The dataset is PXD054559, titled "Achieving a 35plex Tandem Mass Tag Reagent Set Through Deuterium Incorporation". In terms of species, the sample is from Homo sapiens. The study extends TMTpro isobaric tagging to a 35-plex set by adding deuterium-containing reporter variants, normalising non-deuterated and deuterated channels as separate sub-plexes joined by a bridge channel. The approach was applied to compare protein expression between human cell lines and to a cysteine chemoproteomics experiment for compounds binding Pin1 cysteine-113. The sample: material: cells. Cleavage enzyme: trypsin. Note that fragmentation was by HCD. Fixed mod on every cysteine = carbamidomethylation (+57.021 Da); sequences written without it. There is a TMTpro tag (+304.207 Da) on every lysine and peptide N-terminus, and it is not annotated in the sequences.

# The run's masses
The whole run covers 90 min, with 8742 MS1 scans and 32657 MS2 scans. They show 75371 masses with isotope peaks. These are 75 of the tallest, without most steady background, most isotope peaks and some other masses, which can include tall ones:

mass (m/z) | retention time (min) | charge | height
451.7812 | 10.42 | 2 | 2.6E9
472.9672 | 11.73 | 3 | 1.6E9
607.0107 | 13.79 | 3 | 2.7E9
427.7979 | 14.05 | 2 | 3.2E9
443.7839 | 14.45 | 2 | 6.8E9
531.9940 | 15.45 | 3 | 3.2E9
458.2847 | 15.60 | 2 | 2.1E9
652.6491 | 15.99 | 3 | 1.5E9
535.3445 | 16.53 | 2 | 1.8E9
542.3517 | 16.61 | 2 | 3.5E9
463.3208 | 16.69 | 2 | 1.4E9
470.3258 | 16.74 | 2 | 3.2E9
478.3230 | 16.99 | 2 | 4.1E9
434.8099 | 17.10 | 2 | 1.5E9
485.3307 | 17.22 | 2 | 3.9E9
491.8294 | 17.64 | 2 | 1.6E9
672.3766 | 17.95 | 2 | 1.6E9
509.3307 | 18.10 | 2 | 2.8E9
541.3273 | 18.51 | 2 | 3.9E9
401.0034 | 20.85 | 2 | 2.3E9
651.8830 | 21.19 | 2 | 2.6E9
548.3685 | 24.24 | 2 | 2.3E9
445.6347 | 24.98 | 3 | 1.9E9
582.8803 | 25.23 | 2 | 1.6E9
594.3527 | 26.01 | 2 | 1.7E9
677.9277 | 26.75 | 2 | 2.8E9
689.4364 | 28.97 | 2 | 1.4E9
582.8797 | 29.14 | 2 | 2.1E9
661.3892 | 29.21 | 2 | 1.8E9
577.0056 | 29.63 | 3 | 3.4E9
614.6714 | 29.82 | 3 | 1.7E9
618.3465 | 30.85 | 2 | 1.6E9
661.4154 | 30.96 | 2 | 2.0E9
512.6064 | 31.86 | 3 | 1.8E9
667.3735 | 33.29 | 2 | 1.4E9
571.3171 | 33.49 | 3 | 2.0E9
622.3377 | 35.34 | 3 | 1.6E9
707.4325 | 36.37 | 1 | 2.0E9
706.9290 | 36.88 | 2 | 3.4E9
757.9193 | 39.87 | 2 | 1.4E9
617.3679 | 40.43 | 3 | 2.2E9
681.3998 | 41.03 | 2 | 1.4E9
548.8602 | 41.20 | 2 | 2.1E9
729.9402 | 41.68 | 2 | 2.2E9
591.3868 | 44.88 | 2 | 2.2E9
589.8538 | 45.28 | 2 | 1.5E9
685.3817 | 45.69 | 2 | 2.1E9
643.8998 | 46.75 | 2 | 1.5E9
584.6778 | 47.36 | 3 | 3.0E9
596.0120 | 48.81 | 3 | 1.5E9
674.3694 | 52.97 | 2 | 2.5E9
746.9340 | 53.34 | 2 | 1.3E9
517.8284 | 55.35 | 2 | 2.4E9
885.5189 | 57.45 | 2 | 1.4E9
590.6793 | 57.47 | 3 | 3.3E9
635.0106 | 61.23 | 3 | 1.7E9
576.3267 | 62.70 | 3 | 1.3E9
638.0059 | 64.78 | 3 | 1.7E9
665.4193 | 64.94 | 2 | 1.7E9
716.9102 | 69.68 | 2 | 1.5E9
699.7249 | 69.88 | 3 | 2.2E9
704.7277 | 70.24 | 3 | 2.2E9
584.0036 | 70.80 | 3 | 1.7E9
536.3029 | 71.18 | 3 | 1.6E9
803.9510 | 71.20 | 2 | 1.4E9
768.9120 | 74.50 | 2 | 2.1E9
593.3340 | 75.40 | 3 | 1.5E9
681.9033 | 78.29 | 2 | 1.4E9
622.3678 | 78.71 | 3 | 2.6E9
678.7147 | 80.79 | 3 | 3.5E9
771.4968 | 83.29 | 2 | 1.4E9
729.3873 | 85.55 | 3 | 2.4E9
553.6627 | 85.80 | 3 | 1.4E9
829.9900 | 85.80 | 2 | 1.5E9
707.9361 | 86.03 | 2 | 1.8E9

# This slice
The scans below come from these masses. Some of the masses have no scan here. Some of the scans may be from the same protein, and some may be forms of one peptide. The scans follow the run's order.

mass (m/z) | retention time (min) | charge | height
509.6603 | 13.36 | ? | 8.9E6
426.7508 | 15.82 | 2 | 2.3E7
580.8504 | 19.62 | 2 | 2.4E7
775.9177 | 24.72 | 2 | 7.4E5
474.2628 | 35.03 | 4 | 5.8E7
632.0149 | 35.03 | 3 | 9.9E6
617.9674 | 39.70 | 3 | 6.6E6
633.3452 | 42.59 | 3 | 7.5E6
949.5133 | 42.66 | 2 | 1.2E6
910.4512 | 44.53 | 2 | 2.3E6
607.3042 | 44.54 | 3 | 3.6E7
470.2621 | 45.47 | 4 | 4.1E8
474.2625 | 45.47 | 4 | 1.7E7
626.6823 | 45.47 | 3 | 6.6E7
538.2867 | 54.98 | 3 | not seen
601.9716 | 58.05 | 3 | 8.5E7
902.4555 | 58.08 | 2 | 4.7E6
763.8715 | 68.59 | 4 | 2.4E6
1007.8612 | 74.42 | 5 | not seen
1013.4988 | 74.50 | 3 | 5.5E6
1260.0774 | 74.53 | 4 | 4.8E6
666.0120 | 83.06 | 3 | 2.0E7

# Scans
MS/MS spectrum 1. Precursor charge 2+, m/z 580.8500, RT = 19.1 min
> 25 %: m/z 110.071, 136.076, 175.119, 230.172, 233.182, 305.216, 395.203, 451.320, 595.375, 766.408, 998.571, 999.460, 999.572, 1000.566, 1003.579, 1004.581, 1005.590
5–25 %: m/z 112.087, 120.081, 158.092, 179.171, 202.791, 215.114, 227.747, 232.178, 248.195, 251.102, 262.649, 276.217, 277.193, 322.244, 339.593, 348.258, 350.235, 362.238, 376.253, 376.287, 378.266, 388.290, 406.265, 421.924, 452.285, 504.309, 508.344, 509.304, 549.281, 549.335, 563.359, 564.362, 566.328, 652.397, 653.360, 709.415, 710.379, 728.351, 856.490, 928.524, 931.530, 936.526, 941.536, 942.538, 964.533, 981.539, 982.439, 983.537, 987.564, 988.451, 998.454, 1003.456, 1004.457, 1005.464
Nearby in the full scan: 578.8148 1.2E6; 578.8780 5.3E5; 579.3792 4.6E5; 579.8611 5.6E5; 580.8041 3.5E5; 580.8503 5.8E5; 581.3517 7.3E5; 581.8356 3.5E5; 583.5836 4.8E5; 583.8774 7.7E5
Interpreted peaks: none made
Ranked matches: unknown

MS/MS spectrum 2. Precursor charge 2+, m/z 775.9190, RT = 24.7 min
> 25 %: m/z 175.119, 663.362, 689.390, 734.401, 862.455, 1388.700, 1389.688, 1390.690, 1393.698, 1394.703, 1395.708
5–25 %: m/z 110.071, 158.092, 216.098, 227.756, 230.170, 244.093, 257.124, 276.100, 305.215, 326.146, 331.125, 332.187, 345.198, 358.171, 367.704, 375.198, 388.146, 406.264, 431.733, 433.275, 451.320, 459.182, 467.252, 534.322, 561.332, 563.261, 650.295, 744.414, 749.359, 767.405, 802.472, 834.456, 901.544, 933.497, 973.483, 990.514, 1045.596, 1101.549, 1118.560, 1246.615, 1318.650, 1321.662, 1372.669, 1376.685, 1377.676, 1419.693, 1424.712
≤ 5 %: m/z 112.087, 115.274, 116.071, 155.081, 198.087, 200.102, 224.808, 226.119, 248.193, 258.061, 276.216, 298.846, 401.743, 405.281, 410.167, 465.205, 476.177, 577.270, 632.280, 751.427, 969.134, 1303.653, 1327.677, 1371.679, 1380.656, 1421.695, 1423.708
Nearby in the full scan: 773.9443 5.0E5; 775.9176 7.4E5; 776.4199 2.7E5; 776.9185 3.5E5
Interpreted peaks:
* 175.119 = y1 +R
* 375.198 = y3 +AE
* 563.261 = y5 +GM
* 650.295 = y6 +S
* 749.359 = y7 +V
* 862.455 = y8 +L
* 431.733 = y8²⁺
* 990.514 = y9 +Q
* 1118.560 = y10 +Q
* 433.275 = b1 +Q
* 561.332 = b2 +Q
* 689.390 = b3 +Q
* 802.472 = b4 +L
* 901.544 = b5 +V
* 1045.596 = b7 +SG
* 158.092 = y1-NH3
* 358.171 = y3-NH3
* 632.280 = y6-H2O
* 973.483 = y9-NH3
* 1101.549 = y10-NH3
* 405.281 = a1
* 767.405 = parent-NH3²⁺
* 276.100 = internal-SGM
* 112.087 = Imm-R-NH3
* 305.215 = cleaved tag
Ranked matches:
- QQQLVSGMAER (very strong, 99%)
Protein: Formin-binding protein 4 (FNBP4, Q8N3X1)

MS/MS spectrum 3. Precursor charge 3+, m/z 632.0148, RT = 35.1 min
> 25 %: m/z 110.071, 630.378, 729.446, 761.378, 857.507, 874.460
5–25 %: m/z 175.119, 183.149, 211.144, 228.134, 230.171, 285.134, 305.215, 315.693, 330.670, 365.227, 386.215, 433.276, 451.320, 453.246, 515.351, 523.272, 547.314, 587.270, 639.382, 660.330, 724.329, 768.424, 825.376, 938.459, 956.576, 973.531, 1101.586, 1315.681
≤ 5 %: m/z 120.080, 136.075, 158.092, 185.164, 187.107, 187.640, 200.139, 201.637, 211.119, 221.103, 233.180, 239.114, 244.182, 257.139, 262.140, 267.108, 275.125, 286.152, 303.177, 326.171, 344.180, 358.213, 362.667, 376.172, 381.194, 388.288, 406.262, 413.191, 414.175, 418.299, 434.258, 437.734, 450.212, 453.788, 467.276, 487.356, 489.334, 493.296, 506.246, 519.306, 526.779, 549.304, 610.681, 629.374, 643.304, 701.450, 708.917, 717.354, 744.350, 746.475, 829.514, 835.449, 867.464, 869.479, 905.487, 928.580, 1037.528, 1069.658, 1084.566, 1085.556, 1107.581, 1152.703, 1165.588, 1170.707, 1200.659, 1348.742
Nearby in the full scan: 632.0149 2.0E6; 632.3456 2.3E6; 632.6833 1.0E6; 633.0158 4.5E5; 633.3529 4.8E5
Interpreted peaks:
* 175.119 = y1 +R
* 303.177 = y2 +Q
* 450.212 = y3 +M(ox)
* 587.270 = y4 +H
* 724.329 = y5 +H
* 362.667 = y5²⁺
* 825.376 = y6 +T
* 413.191 = y6²⁺
* 938.459 = y7 +I
* 1037.528 = y8 +V
* 1165.588 = y9 +Q
* 515.351 = b2 +PI
* 630.378 = b3 +D
* 729.446 = b4 +V
* 857.507 = b5 +Q
* 956.576 = b6 +V
* 1069.658 = b7 +I
* 1170.707 = b8 +T
* 158.092 = y1-NH3
* 286.152 = y2-NH3
* 386.215 = y3-CH4SO
* 523.272 = y4-CH4SO
* 660.330 = y5-CH4SO
* 330.670 = y5-CH4SO²⁺
* 761.378 = y6-CH4SO
* 381.194 = y6-CH4SO²⁺
* 874.460 = y7-CH4SO
* 973.531 = y8-CH4SO
* 1101.586 = y9-CH4SO
* 1200.659 = y10-CH4SO
* 1315.681 = y11-CH4SO
* 1152.703 = b8-H2O
* 487.356 = a2
* 701.450 = a4
* 829.514 = a5
* 928.580 = a6
* 610.681 = parent-CH4SO³⁺
* 200.139 = internal-VQ-CO
* 211.119 = internal-TH-CO
* 221.103 = internal-TH-H2O
* 228.134 = internal-VQ
* 239.114 = internal-TH
* 275.125 = internal-HH
* 376.172 = internal-THH
* 110.071 = Imm-H
* 305.215 = cleaved tag
Ranked matches:
- PIDVQVITHHM(ox)QR (very strong, 99%)
Protein: Actin-related protein 3 (ACTR3, P61158)

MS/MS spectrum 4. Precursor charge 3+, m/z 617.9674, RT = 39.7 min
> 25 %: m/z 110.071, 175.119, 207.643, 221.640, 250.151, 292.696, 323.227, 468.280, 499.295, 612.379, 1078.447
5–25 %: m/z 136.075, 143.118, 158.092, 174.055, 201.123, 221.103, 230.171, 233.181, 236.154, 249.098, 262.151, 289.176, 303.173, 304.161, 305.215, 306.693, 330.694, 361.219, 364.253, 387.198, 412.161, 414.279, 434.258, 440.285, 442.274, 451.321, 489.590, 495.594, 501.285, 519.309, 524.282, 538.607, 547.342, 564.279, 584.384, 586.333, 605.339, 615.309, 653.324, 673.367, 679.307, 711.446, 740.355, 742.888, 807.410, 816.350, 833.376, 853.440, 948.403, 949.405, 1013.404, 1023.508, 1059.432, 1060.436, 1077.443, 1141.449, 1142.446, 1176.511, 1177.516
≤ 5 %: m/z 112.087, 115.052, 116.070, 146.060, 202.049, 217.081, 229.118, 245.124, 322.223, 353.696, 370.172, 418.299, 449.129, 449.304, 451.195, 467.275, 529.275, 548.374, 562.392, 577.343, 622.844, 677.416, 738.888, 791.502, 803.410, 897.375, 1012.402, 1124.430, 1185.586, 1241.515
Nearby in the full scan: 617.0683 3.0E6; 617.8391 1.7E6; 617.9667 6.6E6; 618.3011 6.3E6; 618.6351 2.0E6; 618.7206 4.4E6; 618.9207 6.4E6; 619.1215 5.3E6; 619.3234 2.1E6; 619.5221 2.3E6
Interpreted peaks:
* 175.119 = y1 +R
* 304.161 = y2 +E
* 451.195 = y3 +M(ox)
* 564.279 = y4 +L
* 679.307 = y5 +D
* 897.375 = y6 +W(diox)
* 1012.402 = y7 +D
* 1141.449 = y8 +E
* 442.274 = b1 +H
* 221.640 = b1²⁺
* 499.295 = b2 +G
* 250.151 = b2²⁺
* 612.379 = b3 +I
* 306.693 = b3²⁺
* 711.446 = b4 +V
* 158.092 = y1-NH3
* 387.198 = y3-CH4SO
* 615.309 = y5-CH4SO
* 833.376 = y6-CH4SO
* 948.403 = y7-CH4SO
* 1077.443 = y8-CH4SO
* 1124.430 = y8-NH3
* 1176.511 = y9-CH4SO
* 414.279 = a1
* 584.384 = a3
* 449.129 = internal-DW(diox)D
* 110.071 = Imm-H
* 112.087 = Imm-R-NH3
* 305.215 = cleaved tag
* 949.405 = y7-CH4SO+i
Ranked matches:
- HGIVEDW(diox)DLM(ox)ER (strong, 90%)
Protein: Actin-related protein 3 (ACTR3, P61158)

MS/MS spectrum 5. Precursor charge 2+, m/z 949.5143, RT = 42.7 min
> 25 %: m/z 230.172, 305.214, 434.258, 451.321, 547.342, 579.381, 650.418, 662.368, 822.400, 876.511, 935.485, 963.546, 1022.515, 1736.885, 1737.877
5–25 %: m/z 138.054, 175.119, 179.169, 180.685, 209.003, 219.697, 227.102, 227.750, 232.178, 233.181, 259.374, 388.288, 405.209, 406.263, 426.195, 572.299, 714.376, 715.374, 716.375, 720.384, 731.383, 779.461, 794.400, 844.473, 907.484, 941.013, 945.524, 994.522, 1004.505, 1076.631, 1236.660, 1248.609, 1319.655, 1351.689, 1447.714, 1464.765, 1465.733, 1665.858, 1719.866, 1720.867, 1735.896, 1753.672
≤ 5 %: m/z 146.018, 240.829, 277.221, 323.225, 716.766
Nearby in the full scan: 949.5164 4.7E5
Interpreted peaks:
* 451.321 = y1 +K
* 579.381 = y2 +Q
* 650.418 = y3 +A
* 779.461 = y4 +E
* 876.511 = y5 +P
* 963.546 = y6 +S
* 1076.631 = y7 +L
* 1236.660 = y8 +C
* 1351.689 = y9 +D
* 1464.765 = y10 +I
* 434.258 = b1 +E
* 547.342 = b2 +I
* 662.368 = b3 +D
* 822.400 = b4 +C
* 935.485 = b5 +L
* 1022.515 = b6 +S
* 1248.609 = b8 +PE
* 1319.655 = b9 +A
* 1447.714 = b10 +Q
* 1004.505 = b6-H2O
* 406.263 = a1
* 794.400 = a4
* 907.484 = a5
* 994.522 = a6
* 227.102 = internal-PE
* 305.214 = cleaved tag
Ranked matches:
- EIDCLSPEAQK (very strong, 99%)
Protein: Leucine-rich repeat flightless-interacting protein 1 (LRRFIP1, Q32MZ4)

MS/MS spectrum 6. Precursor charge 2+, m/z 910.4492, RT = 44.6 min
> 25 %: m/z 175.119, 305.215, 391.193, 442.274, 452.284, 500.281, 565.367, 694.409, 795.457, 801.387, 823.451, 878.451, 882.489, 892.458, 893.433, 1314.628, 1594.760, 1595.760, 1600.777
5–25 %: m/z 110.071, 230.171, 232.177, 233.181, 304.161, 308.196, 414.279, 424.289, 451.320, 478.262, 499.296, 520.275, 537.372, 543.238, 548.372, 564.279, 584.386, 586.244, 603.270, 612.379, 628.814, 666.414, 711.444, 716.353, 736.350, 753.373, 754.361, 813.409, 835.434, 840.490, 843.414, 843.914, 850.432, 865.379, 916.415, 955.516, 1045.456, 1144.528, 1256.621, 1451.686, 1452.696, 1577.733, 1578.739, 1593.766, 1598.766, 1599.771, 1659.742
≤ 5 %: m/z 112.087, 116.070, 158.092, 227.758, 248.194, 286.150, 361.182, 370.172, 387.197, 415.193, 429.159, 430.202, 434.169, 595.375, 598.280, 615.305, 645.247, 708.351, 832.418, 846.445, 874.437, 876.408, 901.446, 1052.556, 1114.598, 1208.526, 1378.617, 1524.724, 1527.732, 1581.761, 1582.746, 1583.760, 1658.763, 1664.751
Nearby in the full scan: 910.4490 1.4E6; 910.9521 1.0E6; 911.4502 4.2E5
Against scan 4, this peptide measures about 32.00 Da lighter. Shared peaks include that scan's b1, b2, b3, b4, y1, y2 and y4. Shifted by that mass: scan 4's y6 to 865.379.
Interpreted peaks:
* 175.119 = y1 +R
* 304.161 = y2 +E
* 564.279 = y4 +LM(ox)
* 865.379 = y6 +WD
* 1208.526 = y9 +VED
* 1378.617 = y11 +GI
* 442.274 = b1 +H
* 499.296 = b2 +G
* 612.379 = b3 +I
* 711.444 = b4 +V
* 840.490 = b5 +E
* 955.516 = b6 +D
* 478.262 = b6²⁺
* 1256.621 = b8 +WD
* 628.814 = b8²⁺
* 158.092 = y1-NH3
* 286.150 = y2-H2O
* 387.197 = y3-CH4SO
* 434.169 = y3-NH3
* 500.281 = y4-CH4SO
* 615.305 = y5-CH4SO
* 801.387 = y6-CH4SO
* 916.415 = y7-CH4SO
* 1045.456 = y8-CH4SO
* 1144.528 = y9-CH4SO
* 1314.628 = y11-CH4SO
* 414.279 = a1
* 584.386 = a3
* 878.451 = parent-CH4SO²⁺
* 901.446 = parent-H2O²⁺
* 110.071 = Imm-H
* 112.087 = Imm-R-NH3
* 305.215 = cleaved tag
Ranked matches:
- HGIVEDWDLM(ox)ER (very strong, 99%)
Protein: Actin-related protein 3 (ACTR3, P61158)

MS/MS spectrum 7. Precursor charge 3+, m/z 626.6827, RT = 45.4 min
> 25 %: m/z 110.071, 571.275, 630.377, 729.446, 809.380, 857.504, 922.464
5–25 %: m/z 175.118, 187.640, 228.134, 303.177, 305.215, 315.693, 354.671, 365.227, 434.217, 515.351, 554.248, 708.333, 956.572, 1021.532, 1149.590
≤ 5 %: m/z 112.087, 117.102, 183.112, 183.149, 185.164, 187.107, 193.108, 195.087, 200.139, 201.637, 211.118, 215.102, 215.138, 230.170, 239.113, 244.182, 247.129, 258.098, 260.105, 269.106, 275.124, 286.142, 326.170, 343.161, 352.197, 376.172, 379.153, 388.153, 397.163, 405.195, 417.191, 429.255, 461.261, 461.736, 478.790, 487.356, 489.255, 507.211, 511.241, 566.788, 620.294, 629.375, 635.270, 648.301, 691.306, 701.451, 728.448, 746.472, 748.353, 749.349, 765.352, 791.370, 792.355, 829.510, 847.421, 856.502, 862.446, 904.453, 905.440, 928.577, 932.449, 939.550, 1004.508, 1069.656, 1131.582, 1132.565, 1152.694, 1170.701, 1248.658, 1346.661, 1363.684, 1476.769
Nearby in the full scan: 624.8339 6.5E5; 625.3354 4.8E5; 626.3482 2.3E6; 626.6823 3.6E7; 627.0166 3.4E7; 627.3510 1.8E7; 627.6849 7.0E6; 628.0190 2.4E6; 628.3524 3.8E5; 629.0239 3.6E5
Relative to scan 3, this peptide measures about 16.00 Da lighter. Recurring here: scan 3's b3, b4, b5, b6, b7, b8, y1 and y2. Shifted by that mass, divided by the ion's charge: scan 3's y3 to 434.217, y4 to 571.275, y5 to 708.333, y5²⁺ to 354.671, y6 to 809.380.
Interpreted peaks:
* 175.118 = y1 +R
* 303.177 = y2 +Q
* 434.217 = y3 +M
* 571.275 = y4 +H
* 286.142 = y4²⁺
* 708.333 = y5 +H
* 354.671 = y5²⁺
* 809.380 = y6 +T
* 405.195 = y6²⁺
* 922.464 = y7 +I
* 461.736 = y7²⁺
* 1021.532 = y8 +V
* 1149.590 = y9 +Q
* 1248.658 = y10 +V
* 1363.684 = y11 +D
* 1476.769 = y12 +I
* 515.351 = b2 +PI
* 630.377 = b3 +D
* 729.446 = b4 +V
* 857.504 = b5 +Q
* 956.572 = b6 +V
* 1069.656 = b7 +I
* 1170.701 = b8 +T
* 417.191 = y3-NH3
* 554.248 = y4-NH3
* 691.306 = y5-NH3
* 791.370 = y6-H2O
* 792.355 = y6-NH3
* 904.453 = y7-H2O
* 905.440 = y7-NH3
* 1004.508 = y8-NH3
* 1131.582 = y9-H2O
* 1132.565 = y9-NH3
* 566.788 = y9-NH3²⁺
* 1346.661 = y11-NH3
* 939.550 = b6-NH3
* 1152.694 = b8-H2O
* 487.356 = a2
* 701.451 = a4
* 829.510 = a5
* 928.577 = a6
* 187.107 = internal-DV-CO
* 200.139 = internal-VQ-CO
* 211.118 = internal-TH-CO
* 215.102 = internal-DV
* 215.138 = internal-IT
* 228.134 = internal-VQ
* 239.113 = internal-TH
* 247.129 = internal-HH-CO
* 260.105 = internal-MQ
* 269.106 = internal-HM
* 275.124 = internal-HH
* 343.161 = internal-DVQ
* 352.197 = internal-ITH
* 376.172 = internal-THH
* 397.163 = internal-HMQ
* 489.255 = internal-ITHH
* 507.211 = internal-THHM
* 110.071 = Imm-H
* 112.087 = Imm-R-NH3
* 305.215 = cleaved tag
Ranked matches:
- PIDVQVITHHMQR (very strong, 99%)
Protein: Actin-related protein 3 (ACTR3, P61158)

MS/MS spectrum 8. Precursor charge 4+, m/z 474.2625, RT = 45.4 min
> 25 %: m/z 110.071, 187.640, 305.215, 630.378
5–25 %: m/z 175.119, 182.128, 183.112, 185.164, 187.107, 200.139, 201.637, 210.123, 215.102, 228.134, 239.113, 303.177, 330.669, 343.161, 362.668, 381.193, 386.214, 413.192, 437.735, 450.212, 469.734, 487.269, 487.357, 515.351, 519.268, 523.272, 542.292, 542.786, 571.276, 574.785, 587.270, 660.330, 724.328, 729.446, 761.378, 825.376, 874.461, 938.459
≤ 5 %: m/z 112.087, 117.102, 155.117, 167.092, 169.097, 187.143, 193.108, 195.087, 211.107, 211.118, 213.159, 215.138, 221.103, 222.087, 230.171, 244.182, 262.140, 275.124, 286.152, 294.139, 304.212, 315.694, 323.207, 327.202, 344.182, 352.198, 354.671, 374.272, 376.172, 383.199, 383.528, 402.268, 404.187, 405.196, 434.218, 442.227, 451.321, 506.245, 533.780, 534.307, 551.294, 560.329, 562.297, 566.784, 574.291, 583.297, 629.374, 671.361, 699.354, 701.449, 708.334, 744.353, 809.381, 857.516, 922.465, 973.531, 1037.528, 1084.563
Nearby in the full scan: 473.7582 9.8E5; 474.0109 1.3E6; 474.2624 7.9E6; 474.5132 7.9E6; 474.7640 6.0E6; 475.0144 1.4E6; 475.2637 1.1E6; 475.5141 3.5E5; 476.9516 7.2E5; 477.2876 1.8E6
Same neutral mass as scan 3, in a different charge state, but 10 min later. The peaks in common include scan 3's y3, y4, y5, y5²⁺, y6, y6²⁺, y7 and y8.
Interpreted peaks:
* 175.119 = y1 +R
* 303.177 = y2 +Q
* 450.212 = y3 +M(ox)
* 587.270 = y4 +H
* 294.139 = y4²⁺
* 724.328 = y5 +H
* 362.668 = y5²⁺
* 825.376 = y6 +T
* 413.192 = y6²⁺
* 938.459 = y7 +I
* 469.734 = y7²⁺
* 1037.528 = y8 +V
* 519.268 = y8²⁺
* 583.297 = y9²⁺ +Q
* 402.268 = b1 +P
* 515.351 = b2 +I
* 630.378 = b3 +D
* 729.446 = b4 +V
* 286.152 = y2-NH3
* 386.214 = y3-CH4SO
* 523.272 = y4-CH4SO
* 262.140 = y4-CH4SO²⁺
* 660.330 = y5-CH4SO
* 330.669 = y5-CH4SO²⁺
* 761.378 = y6-CH4SO
* 381.193 = y6-CH4SO²⁺
* 404.187 = y6-H2O²⁺
* 874.461 = y7-CH4SO
* 437.735 = y7-CH4SO²⁺
* 973.531 = y8-CH4SO
* 487.269 = y8-CH4SO²⁺
* 551.294 = y9-CH4SO²⁺
* 574.291 = y9-H2O²⁺
* 574.785 = y9-NH3²⁺
* 374.272 = a1
* 487.357 = a2
* 701.449 = a4
* 185.164 = internal-VI-CO
* 187.107 = internal-DV-CO
* 187.143 = internal-IT-CO
* 200.139 = internal-VQ-CO
* 211.118 = internal-TH-CO
* 213.159 = internal-VI
* 215.102 = internal-DV
* 215.138 = internal-IT
* 221.103 = internal-TH-H2O
* 228.134 = internal-VQ
* 239.113 = internal-TH
* 275.124 = internal-HH
* 327.202 = internal-VQV
* 343.161 = internal-DVQ
* 352.198 = internal-ITH
* 376.172 = internal-THH
* 442.227 = internal-DVQV
* 110.071 = Imm-H
* 112.087 = Imm-R-NH3
* 305.215 = cleaved tag
Ranked matches:
- PIDVQVITHHM(ox)QR (very strong, 99%)
Protein: Actin-related protein 3 (ACTR3, P61158)

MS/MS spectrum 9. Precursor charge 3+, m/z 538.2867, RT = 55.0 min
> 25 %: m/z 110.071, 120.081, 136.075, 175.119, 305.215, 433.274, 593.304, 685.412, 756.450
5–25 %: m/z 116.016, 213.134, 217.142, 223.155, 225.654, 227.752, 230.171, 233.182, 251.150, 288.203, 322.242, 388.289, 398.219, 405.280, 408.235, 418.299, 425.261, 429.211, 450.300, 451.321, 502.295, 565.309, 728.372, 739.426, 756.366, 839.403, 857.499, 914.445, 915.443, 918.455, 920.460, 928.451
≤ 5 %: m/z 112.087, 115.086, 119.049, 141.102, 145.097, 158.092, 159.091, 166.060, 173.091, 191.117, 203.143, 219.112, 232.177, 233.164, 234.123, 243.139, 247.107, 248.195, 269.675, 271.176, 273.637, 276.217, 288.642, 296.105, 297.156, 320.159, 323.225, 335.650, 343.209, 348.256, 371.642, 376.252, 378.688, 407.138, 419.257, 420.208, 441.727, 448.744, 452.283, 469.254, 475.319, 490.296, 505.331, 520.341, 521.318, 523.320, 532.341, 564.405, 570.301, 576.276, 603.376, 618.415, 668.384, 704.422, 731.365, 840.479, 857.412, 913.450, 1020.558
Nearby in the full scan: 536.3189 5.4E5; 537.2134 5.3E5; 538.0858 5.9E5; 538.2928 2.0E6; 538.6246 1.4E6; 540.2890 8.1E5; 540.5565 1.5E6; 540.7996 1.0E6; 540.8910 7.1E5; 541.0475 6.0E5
Interpreted peaks:
* 175.119 = y1 +R
* 288.203 = y2 +L
* 425.261 = y3 +H
* 213.134 = y3²⁺
* 269.675 = y4²⁺ +L
* 685.412 = y5 +F
* 343.209 = y5²⁺
* 756.450 = y6 +A
* 857.499 = y7 +T
* 1020.558 = y8 +Y
* 433.274 = b1 +Q
* 593.304 = b2 +C
* 756.366 = b3 +Y
* 857.412 = b4 +T
* 928.451 = b5 +A
* 158.092 = y1-NH3
* 271.176 = y2-NH3
* 408.235 = y3-NH3
* 521.318 = y4-NH3
* 668.384 = y5-NH3
* 739.426 = y6-NH3
* 840.479 = y7-NH3
* 576.276 = b2-NH3
* 839.403 = b4-H2O
* 405.280 = a1
* 565.309 = a2
* 728.372 = a3
* 145.097 = internal-TA-CO
* 173.091 = internal-TA
* 191.117 = internal-AF-CO
* 219.112 = internal-AF
* 223.155 = internal-LH-CO
* 251.150 = internal-LH
* 320.159 = internal-TAF
* 398.219 = internal-FLH
* 469.254 = internal-AFLH
* 110.071 = Imm-H
* 112.087 = Imm-R-NH3
* 120.081 = Imm-F
* 136.075 = Imm-Y
* 305.215 = cleaved tag
Ranked matches:
- QCYTAFLHLR (strong, 90%)
Protein: Phosphatidylinositol 3-kinase catalytic subunit type 3 (PIK3C3, Q8NEB9)

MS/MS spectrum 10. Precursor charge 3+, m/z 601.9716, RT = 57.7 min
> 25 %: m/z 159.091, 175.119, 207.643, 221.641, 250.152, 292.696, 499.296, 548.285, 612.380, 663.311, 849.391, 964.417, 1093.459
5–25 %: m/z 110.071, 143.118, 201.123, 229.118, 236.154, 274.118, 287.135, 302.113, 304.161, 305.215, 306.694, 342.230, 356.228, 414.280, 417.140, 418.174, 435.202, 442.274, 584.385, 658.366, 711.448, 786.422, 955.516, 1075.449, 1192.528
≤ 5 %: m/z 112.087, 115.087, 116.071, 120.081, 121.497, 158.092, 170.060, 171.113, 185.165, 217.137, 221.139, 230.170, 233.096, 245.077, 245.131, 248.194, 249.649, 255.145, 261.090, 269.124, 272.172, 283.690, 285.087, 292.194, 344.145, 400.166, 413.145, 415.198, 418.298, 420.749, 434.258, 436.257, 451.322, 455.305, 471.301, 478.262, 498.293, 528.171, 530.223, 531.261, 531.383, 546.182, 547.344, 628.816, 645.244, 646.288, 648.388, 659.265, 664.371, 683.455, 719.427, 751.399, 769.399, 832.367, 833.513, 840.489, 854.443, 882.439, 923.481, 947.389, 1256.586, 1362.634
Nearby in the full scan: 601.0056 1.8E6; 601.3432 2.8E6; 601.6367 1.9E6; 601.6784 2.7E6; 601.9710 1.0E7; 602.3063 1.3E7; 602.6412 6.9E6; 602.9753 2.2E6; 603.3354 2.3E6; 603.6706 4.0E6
Relative to scan 6, the neutral mass is about 15.99 Da lighter. Recurring here: that scan's b3, b4, b5, b6, b6²⁺, b8²⁺, y1 and y2. Shifted by that mass: that scan's y4 to 548.285, y6 to 849.391, y9 to 1192.528, y11 to 1362.634.
Interpreted peaks:
* 175.119 = y1 +R
* 304.161 = y2 +E
* 435.202 = y3 +M
* 548.285 = y4 +L
* 663.311 = y5 +D
* 849.391 = y6 +W
* 964.417 = y7 +D
* 1093.459 = y8 +E
* 1192.528 = y9 +V
* 1362.634 = y11 +GI
* 442.274 = b1 +H
* 221.641 = b1²⁺
* 499.296 = b2 +G
* 250.152 = b2²⁺
* 612.380 = b3 +I
* 306.694 = b3²⁺
* 711.448 = b4 +V
* 356.228 = b4²⁺
* 840.489 = b5 +E
* 420.749 = b5²⁺
* 955.516 = b6 +D
* 478.262 = b6²⁺
* 628.816 = b8²⁺ +WD
* 158.092 = y1-NH3
* 287.135 = y2-NH3
* 418.174 = y3-NH3
* 531.261 = y4-NH3
* 646.288 = y5-NH3
* 832.367 = y6-NH3
* 947.389 = y7-NH3
* 1075.449 = y8-H2O
* 414.280 = a1
* 471.301 = a2
* 584.385 = a3
* 683.455 = a4
* 143.118 = internal-GI-CO
* 171.113 = internal-GI
* 201.123 = internal-VE-CO
* 217.137 = internal-LM-CO
* 229.118 = internal-VE
* 233.096 = internal-ME-CO
* 245.077 = internal-ED
* 245.131 = internal-LM
* 261.090 = internal-ME
* 274.118 = internal-DW-CO
* 302.113 = internal-DW
* 344.145 = internal-VED
* 415.198 = internal-WDL
* 417.140 = internal-DWD
* 530.223 = internal-VEDW
* 546.182 = internal-EDWD
* 110.071 = Imm-H
* 112.087 = Imm-R-NH3
* 159.091 = Imm-W
* 305.215 = cleaved tag
Ranked matches:
- HGIVEDWDLMER (very strong, 99%)
Protein: Actin-related protein 3 (ACTR3, P61158)

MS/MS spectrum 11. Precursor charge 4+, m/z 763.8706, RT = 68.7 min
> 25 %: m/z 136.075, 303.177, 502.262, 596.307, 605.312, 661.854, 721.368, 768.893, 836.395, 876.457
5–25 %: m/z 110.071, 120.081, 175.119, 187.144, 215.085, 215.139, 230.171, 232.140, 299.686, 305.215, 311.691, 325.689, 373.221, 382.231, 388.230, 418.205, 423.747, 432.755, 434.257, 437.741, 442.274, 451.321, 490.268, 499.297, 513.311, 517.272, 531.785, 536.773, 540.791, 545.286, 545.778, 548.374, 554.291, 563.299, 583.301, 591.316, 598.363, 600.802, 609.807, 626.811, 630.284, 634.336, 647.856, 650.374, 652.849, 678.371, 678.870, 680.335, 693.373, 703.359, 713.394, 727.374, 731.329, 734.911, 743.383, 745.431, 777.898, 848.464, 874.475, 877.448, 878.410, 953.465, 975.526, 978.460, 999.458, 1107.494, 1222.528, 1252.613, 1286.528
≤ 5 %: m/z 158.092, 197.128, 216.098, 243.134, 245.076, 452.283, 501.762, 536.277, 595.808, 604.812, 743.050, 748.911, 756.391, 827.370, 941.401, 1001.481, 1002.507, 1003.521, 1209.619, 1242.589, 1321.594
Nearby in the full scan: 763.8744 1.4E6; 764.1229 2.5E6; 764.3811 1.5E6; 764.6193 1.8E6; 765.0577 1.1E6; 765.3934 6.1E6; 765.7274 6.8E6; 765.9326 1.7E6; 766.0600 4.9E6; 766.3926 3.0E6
Interpreted peaks:
* 175.119 = y1 +R
* 232.140 = y2 +G
* 388.230 = y4 +GV
* 517.272 = y5 +E
* 680.335 = y6 +Y
* 827.370 = y7 +M(ox)
* 1286.528 = y11
* 442.274 = b1 +H
* 513.311 = b2 +A
* 650.374 = b3 +H
* 325.689 = b3²⁺
* 382.231 = b4²⁺ +L
* 432.755 = b5²⁺ +T
* 490.268 = b6²⁺ +D
* 540.791 = b7²⁺ +T
* 1209.619 = b8 +E
* 605.312 = b8²⁺
* 661.854 = b9²⁺ +I
* 727.374 = b10²⁺ +M
* 777.898 = b11²⁺ +T
* 158.092 = y1-NH3
* 978.460 = y9-CH4SO
* 1222.528 = y11-CH4SO
* 1321.594 = y12-CH4SO
* 373.221 = b4-H2O²⁺
* 423.747 = b5-H2O²⁺
* 531.785 = b7-H2O²⁺
* 596.307 = b8-H2O²⁺
* 652.849 = b9-H2O²⁺
* 768.893 = b11-H2O²⁺
* 187.144 = internal-LT-CO
* 197.128 = internal-LT-H2O
* 215.139 = internal-LT
* 216.098 = internal-TN
* 243.134 = internal-EI
* 245.076 = internal-DE
* 110.071 = Imm-H
* 136.075 = Imm-Y
* 305.215 = cleaved tag
Ranked matches:
- HAHLTDTEIMTLVDETNM(ox)YEGVGR (very strong, 99%)
Protein: Prefoldin subunit 1 (PFDN1, O60925)

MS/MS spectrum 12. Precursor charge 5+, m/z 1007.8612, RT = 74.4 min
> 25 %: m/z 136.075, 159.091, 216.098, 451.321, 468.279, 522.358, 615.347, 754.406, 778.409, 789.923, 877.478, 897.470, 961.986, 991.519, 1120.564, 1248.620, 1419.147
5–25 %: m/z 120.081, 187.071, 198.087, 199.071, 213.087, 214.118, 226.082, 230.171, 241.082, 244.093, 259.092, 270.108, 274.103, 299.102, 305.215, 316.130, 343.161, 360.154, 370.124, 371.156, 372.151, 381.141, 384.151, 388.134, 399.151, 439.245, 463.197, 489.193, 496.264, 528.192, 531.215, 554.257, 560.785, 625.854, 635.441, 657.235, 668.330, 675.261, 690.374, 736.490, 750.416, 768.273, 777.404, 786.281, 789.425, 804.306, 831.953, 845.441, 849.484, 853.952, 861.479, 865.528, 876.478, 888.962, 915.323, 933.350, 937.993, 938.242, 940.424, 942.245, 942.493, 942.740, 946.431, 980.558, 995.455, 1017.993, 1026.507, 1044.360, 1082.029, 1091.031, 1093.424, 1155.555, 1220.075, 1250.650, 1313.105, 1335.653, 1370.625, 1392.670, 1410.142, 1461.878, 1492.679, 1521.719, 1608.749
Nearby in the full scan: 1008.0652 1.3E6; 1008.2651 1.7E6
Interpreted peaks:
* 451.321 = y1 +K
* 522.358 = y2 +A
* 635.441 = y3 +L
* 736.490 = y4 +T
* 865.528 = y5 +E
* 980.558 = y6 +D
* 625.854 = y8²⁺ +NR
* 690.374 = y9²⁺ +E
* 754.406 = y10²⁺ +Q
* 789.923 = y11²⁺ +A
* 853.952 = y12²⁺ +Q
* 897.470 = y13²⁺ +S
* 961.986 = y14²⁺ +E
* 1026.507 = y15²⁺ +E
* 1091.031 = y16²⁺ +E
* 1155.555 = y17²⁺ +E
* 1220.075 = y18²⁺ +E
* 1313.105 = y20²⁺ +GE
* 1370.625 = y21²⁺ +D
* 1419.147 = y22²⁺ +P
* 946.431 = y22³⁺
* 1492.679 = y23²⁺ +F
* 995.455 = y23³⁺
* 468.279 = b1 +Y
* 615.347 = b2 +F
* 778.409 = b3 +Y
* 877.478 = b4 +V
* 991.519 = b5 +N
* 1120.564 = b6 +E
* 1248.620 = b7 +Q
* 1335.653 = b8 +S
* 1392.670 = b9 +G
* 1521.719 = b10 +E
* 1608.749 = b11 +S
* 845.441 = y12-NH3²⁺
* 888.962 = y13-NH3²⁺
* 1017.993 = y15-NH3²⁺
* 1082.029 = y16-H2O²⁺
* 1410.142 = y22-H2O²⁺
* 750.416 = a3
* 849.484 = a4
* 187.071 = internal-GE
* 198.087 = internal-QS-H2O
* 213.087 = internal-PD
* 214.118 = internal-VN
* 216.098 = internal-QS
* 226.082 = internal-NE-H2O
* 241.082 = internal-EE-H2O
* 244.093 = internal-NE
* 259.092 = internal-EE
* 270.108 = internal-PDG
* 274.103 = internal-SGE
* 316.130 = internal-WE
* 343.161 = internal-VNE
* 360.154 = internal-FPD
* 370.124 = internal-EEE-H2O
* 372.151 = internal-NEQ
* 388.134 = internal-EEE
* 399.151 = internal-PDGE
* 463.197 = internal-WEF
* 528.192 = internal-PDGEE
* 657.235 = internal-PDGEEE
* 120.081 = Imm-F
* 136.075 = Imm-Y
* 159.091 = Imm-W
* 305.215 = cleaved tag
Ranked matches:
- YFYVNEQSGESQWEFPDGEEEEEESQAQENRDETLAK (very strong, 99%)
Protein: Formin-binding protein 4 (FNBP4, Q8N3X1)

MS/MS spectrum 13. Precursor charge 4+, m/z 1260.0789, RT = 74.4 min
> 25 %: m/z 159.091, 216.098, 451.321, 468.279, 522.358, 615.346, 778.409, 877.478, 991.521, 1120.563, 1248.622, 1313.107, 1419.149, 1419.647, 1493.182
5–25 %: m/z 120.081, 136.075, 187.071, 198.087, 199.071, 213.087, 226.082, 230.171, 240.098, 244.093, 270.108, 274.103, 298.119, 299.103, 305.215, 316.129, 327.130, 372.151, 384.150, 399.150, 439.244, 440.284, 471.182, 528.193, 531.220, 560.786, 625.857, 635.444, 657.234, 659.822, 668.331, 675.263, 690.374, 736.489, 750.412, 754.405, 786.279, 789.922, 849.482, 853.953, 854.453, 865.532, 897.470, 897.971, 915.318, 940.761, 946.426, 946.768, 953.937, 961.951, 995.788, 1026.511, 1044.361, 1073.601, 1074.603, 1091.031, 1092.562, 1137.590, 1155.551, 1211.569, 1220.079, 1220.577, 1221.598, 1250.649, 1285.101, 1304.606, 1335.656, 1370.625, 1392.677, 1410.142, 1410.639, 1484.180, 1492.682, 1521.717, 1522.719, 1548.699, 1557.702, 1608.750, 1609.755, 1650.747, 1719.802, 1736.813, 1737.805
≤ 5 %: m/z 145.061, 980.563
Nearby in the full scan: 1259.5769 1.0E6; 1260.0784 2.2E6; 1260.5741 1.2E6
Interpreted peaks:
* 451.321 = y1 +K
* 522.358 = y2 +A
* 635.444 = y3 +L
* 736.489 = y4 +T
* 865.532 = y5 +E
* 980.563 = y6 +D
* 625.857 = y8²⁺ +NR
* 690.374 = y9²⁺ +E
* 754.405 = y10²⁺ +Q
* 789.922 = y11²⁺ +A
* 853.953 = y12²⁺ +Q
* 897.470 = y13²⁺ +S
* 1026.511 = y15²⁺ +EE
* 1091.031 = y16²⁺ +E
* 1155.551 = y17²⁺ +E
* 1220.079 = y18²⁺ +E
* 1313.107 = y20²⁺ +GE
* 1370.625 = y21²⁺ +D
* 1419.149 = y22²⁺ +P
* 946.426 = y22³⁺
* 1492.682 = y23²⁺ +F
* 468.279 = b1 +Y
* 615.346 = b2 +F
* 778.409 = b3 +Y
* 877.478 = b4 +V
* 991.521 = b5 +N
* 1120.563 = b6 +E
* 1248.622 = b7 +Q
* 1335.656 = b8 +S
* 1392.677 = b9 +G
* 1521.717 = b10 +E
* 1608.750 = b11 +S
* 1736.813 = b12 +Q
* 1211.569 = y18-NH3²⁺
* 1304.606 = y20-NH3²⁺
* 1410.142 = y22-H2O²⁺
* 1410.639 = y22-NH3²⁺
* 1484.180 = y23-NH3²⁺
* 1548.699 = y24-NH3²⁺
* 440.284 = a1
* 750.412 = a3
* 849.482 = a4
* 1092.562 = a6
* 145.061 = internal-SG
* 187.071 = internal-GE
* 198.087 = internal-QS-H2O
* 213.087 = internal-PD
* 216.098 = internal-QS
* 226.082 = internal-NE-H2O
* 244.093 = internal-NE
* 270.108 = internal-PDG
* 274.103 = internal-SGE
* 298.119 = internal-WE-H2O
* 316.129 = internal-WE
* 372.151 = internal-NEQ
* 399.150 = internal-PDGE
* 528.193 = internal-PDGEE
* 531.220 = internal-ESQW
* 657.234 = internal-PDGEEE
* 120.081 = Imm-F
* 136.075 = Imm-Y
* 159.091 = Imm-W
* 305.215 = cleaved tag
* 854.453 = y12²⁺+i
* 897.971 = y13²⁺+i
* 946.768 = y22³⁺+i
* 1220.577 = y18²⁺+i
* 1419.647 = y22²⁺+i
* 1493.182 = y23²⁺+i
* 1522.719 = b10+i
* 1609.755 = b11+i
* 1737.805 = b12+i
Ranked matches:
- YFYVNEQSGESQWEFPDGEEEEEESQAQENRDETLAK isolated at M+2 (very strong, 99%)
Protein: Formin-binding protein 4 (FNBP4, Q8N3X1)

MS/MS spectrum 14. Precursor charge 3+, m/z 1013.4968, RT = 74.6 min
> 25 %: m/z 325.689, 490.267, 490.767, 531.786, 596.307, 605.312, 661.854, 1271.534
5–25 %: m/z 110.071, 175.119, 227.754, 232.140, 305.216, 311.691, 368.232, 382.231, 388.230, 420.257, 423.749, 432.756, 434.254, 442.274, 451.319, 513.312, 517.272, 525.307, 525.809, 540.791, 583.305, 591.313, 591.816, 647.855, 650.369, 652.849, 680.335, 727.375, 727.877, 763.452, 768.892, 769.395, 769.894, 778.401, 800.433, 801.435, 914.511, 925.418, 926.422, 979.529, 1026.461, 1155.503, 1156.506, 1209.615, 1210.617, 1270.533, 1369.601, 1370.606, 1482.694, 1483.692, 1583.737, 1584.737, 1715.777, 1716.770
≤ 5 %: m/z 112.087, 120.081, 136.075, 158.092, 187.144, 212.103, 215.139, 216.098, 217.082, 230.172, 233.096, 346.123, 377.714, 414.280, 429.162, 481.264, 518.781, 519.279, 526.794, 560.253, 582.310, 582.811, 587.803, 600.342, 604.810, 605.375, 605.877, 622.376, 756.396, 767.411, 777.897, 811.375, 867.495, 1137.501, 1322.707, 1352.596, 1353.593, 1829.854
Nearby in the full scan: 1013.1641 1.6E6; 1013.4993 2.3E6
Interpreted peaks:
* 175.119 = y1 +R
* 232.140 = y2 +G
* 388.230 = y4 +GV
* 517.272 = y5 +E
* 680.335 = y6 +Y
* 811.375 = y7 +M
* 925.418 = y8 +N
* 1026.461 = y9 +T
* 1155.503 = y10 +E
* 1270.533 = y11 +D
* 1369.601 = y12 +V
* 1482.694 = y13 +L
* 1583.737 = y14 +T
* 442.274 = b1 +H
* 513.312 = b2 +A
* 650.369 = b3 +H
* 325.689 = b3²⁺
* 763.452 = b4 +L
* 382.231 = b4²⁺
* 432.756 = b5²⁺ +T
* 979.529 = b6 +D
* 490.267 = b6²⁺
* 540.791 = b7²⁺ +T
* 1209.615 = b8 +E
* 605.312 = b8²⁺
* 1322.707 = b9 +I
* 661.854 = b9²⁺
* 727.375 = b10²⁺ +M
* 777.897 = b11²⁺ +T
* 158.092 = y1-NH3
* 423.749 = b5-H2O²⁺
* 481.264 = b6-H2O²⁺
* 531.786 = b7-H2O²⁺
* 596.307 = b8-H2O²⁺
* 652.849 = b9-H2O²⁺
* 768.892 = b11-H2O²⁺
* 414.280 = a1
* 622.376 = a3
* 187.144 = internal-LT-CO
* 215.139 = internal-LT
* 216.098 = internal-TN
* 217.082 = internal-TD
* 233.096 = internal-MT
* 346.123 = internal-DTE
* 110.071 = Imm-H
* 112.087 = Imm-R-NH3
* 136.075 = Imm-Y
* 305.216 = cleaved tag
* 490.767 = b6²⁺+i
* 727.877 = b10²⁺+i
* 769.395 = b11-H2O²⁺+i
* 769.894 = b11-H2O²⁺+2i
* 778.401 = b11²⁺+i
* 926.422 = y8+i
* 1156.506 = y10+i
* 1210.617 = b8+i
* 1271.534 = y11+i
* 1370.606 = y12+i
* 1483.692 = y13+i
* 1584.737 = y14+i
Ranked matches:
- HAHLTDTEIMTLVDETNMYEGVGR isolated at M+2 (very strong, 99%)
Protein: Prefoldin subunit 1 (PFDN1, O60925)

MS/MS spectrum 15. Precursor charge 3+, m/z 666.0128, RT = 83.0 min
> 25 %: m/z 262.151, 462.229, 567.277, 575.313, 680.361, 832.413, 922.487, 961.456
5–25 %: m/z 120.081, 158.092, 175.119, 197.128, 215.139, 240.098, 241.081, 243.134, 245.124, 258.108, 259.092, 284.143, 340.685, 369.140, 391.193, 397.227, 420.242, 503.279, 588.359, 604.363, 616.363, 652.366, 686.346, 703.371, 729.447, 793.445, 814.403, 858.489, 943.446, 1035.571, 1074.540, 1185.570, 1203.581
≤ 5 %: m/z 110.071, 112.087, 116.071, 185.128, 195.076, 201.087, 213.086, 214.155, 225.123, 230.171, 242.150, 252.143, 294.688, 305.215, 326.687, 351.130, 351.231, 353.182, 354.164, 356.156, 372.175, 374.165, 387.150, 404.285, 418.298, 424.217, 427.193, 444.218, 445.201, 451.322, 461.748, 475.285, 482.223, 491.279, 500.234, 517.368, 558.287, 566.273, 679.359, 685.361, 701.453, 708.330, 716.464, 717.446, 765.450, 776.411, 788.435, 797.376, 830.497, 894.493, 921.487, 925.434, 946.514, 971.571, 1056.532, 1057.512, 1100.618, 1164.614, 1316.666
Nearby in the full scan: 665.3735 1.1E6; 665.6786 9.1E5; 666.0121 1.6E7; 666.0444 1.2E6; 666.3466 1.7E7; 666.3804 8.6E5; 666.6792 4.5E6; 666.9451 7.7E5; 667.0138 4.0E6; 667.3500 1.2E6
Interpreted peaks:
* 175.119 = y1 +R
* 262.151 = y2 +S
* 391.193 = y3 +E
* 462.229 = y4 +A
* 575.313 = y5 +L
* 703.371 = y6 +Q
* 832.413 = y7 +E
* 961.456 = y8 +E
* 1074.540 = y9 +L
* 1203.581 = y10 +E
* 1316.666 = y11 +L
* 420.242 = b1 +D
* 567.277 = b2 +M(ox)
* 680.361 = b3 +L
* 793.445 = b4 +L
* 922.487 = b5 +E
* 1035.571 = b6 +L
* 1164.614 = b7 +E
* 158.092 = y1-NH3
* 245.124 = y2-NH3
* 374.165 = y3-NH3
* 444.218 = y4-H2O
* 445.201 = y4-NH3
* 558.287 = y5-NH3
* 685.361 = y6-H2O
* 686.346 = y6-NH3
* 814.403 = y7-H2O
* 943.446 = y8-H2O
* 1056.532 = y9-H2O
* 1057.512 = y9-NH3
* 1185.570 = y10-H2O
* 503.279 = b2-CH4SO
* 616.363 = b3-CH4SO
* 729.447 = b4-CH4SO
* 858.489 = b5-CH4SO
* 971.571 = b6-CH4SO
* 1100.618 = b7-CH4SO
* 652.366 = a3
* 765.450 = a4
* 894.493 = a5
* 185.128 = internal-LA
* 201.087 = internal-AE
* 214.155 = internal-QL-CO
* 215.139 = internal-LE-CO
* 225.123 = internal-LE-H2O
* 240.098 = internal-EQ-H2O
* 241.081 = internal-EE-H2O
* 242.150 = internal-QL
* 243.134 = internal-LE
* 258.108 = internal-EQ
* 259.092 = internal-EE
* 354.164 = internal-ELE-H2O
* 369.140 = internal-EEQ-H2O
* 372.175 = internal-ELE
* 387.150 = internal-EEQ
* 500.234 = internal-LEEQ
* 112.087 = Imm-R-NH3
* 305.215 = cleaved tag
Ranked matches:
- DM(ox)LLELEEQLAESR (very strong, 99%)
Protein: Leucine-rich repeat flightless-interacting protein 1 (LRRFIP1, Q32MZ4)

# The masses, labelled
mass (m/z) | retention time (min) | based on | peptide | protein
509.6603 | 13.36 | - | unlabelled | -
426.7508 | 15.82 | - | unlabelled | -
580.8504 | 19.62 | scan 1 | unlabelled | -
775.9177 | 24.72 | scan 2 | QQQLVSGMAER | FNBP4
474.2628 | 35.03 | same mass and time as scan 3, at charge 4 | PIDVQVITHHM(ox)QR | ACTR3
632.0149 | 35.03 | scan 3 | PIDVQVITHHM(ox)QR | ACTR3
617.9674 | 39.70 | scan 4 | HGIVEDW(diox)DLM(ox)ER | ACTR3
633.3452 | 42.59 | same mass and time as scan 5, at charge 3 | EIDCLSPEAQK | LRRFIP1
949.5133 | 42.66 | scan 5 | EIDCLSPEAQK | LRRFIP1
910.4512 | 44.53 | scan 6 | HGIVEDWDLM(ox)ER | ACTR3
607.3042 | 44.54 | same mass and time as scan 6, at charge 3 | HGIVEDWDLM(ox)ER | ACTR3
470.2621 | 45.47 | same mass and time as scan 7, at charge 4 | PIDVQVITHHMQR | ACTR3
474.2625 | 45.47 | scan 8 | PIDVQVITHHM(ox)QR | ACTR3
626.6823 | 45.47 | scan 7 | PIDVQVITHHMQR | ACTR3
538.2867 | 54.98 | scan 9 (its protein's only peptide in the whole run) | QCYTAFLHLR | PIK3C3 (rests on one peptide)
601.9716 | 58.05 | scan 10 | HGIVEDWDLMER | ACTR3
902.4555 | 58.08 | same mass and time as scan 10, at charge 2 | HGIVEDWDLMER | ACTR3
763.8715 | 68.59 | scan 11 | HAHLTDTEIMTLVDETNM(ox)YEGVGR | PFDN1
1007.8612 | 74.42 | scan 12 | YFYVNEQSGESQWEFPDGEEEEEESQAQENRDETLAK | FNBP4
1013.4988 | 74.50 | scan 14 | HAHLTDTEIMTLVDETNMYEGVGR isolated at M+2 | PFDN1
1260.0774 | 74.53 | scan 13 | YFYVNEQSGESQWEFPDGEEEEEESQAQENRDETLAK isolated at M+2 | FNBP4
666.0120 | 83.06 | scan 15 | DM(ox)LLELEEQLAESR | LRRFIP1

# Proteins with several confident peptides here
- Scans 2, 12 and 13: 2 peptides of Formin-binding protein 4 (FNBP4, Q8N3X1). These scans cover residues 612-648 and 983-993 of its 1017 residues.
- Scans 3, 4, 6, 7, 8 and 10: 2 peptides of Actin-related protein 3 (ACTR3, P61158). These scans cover residues 80-91 and 362-374 of its 418 residues.
- Scans 5 and 15: 2 peptides of Leucine-rich repeat flightless-interacting protein 1 (LRRFIP1, Q32MZ4). These scans cover residues 11-21 and 197-210 of its 808 residues.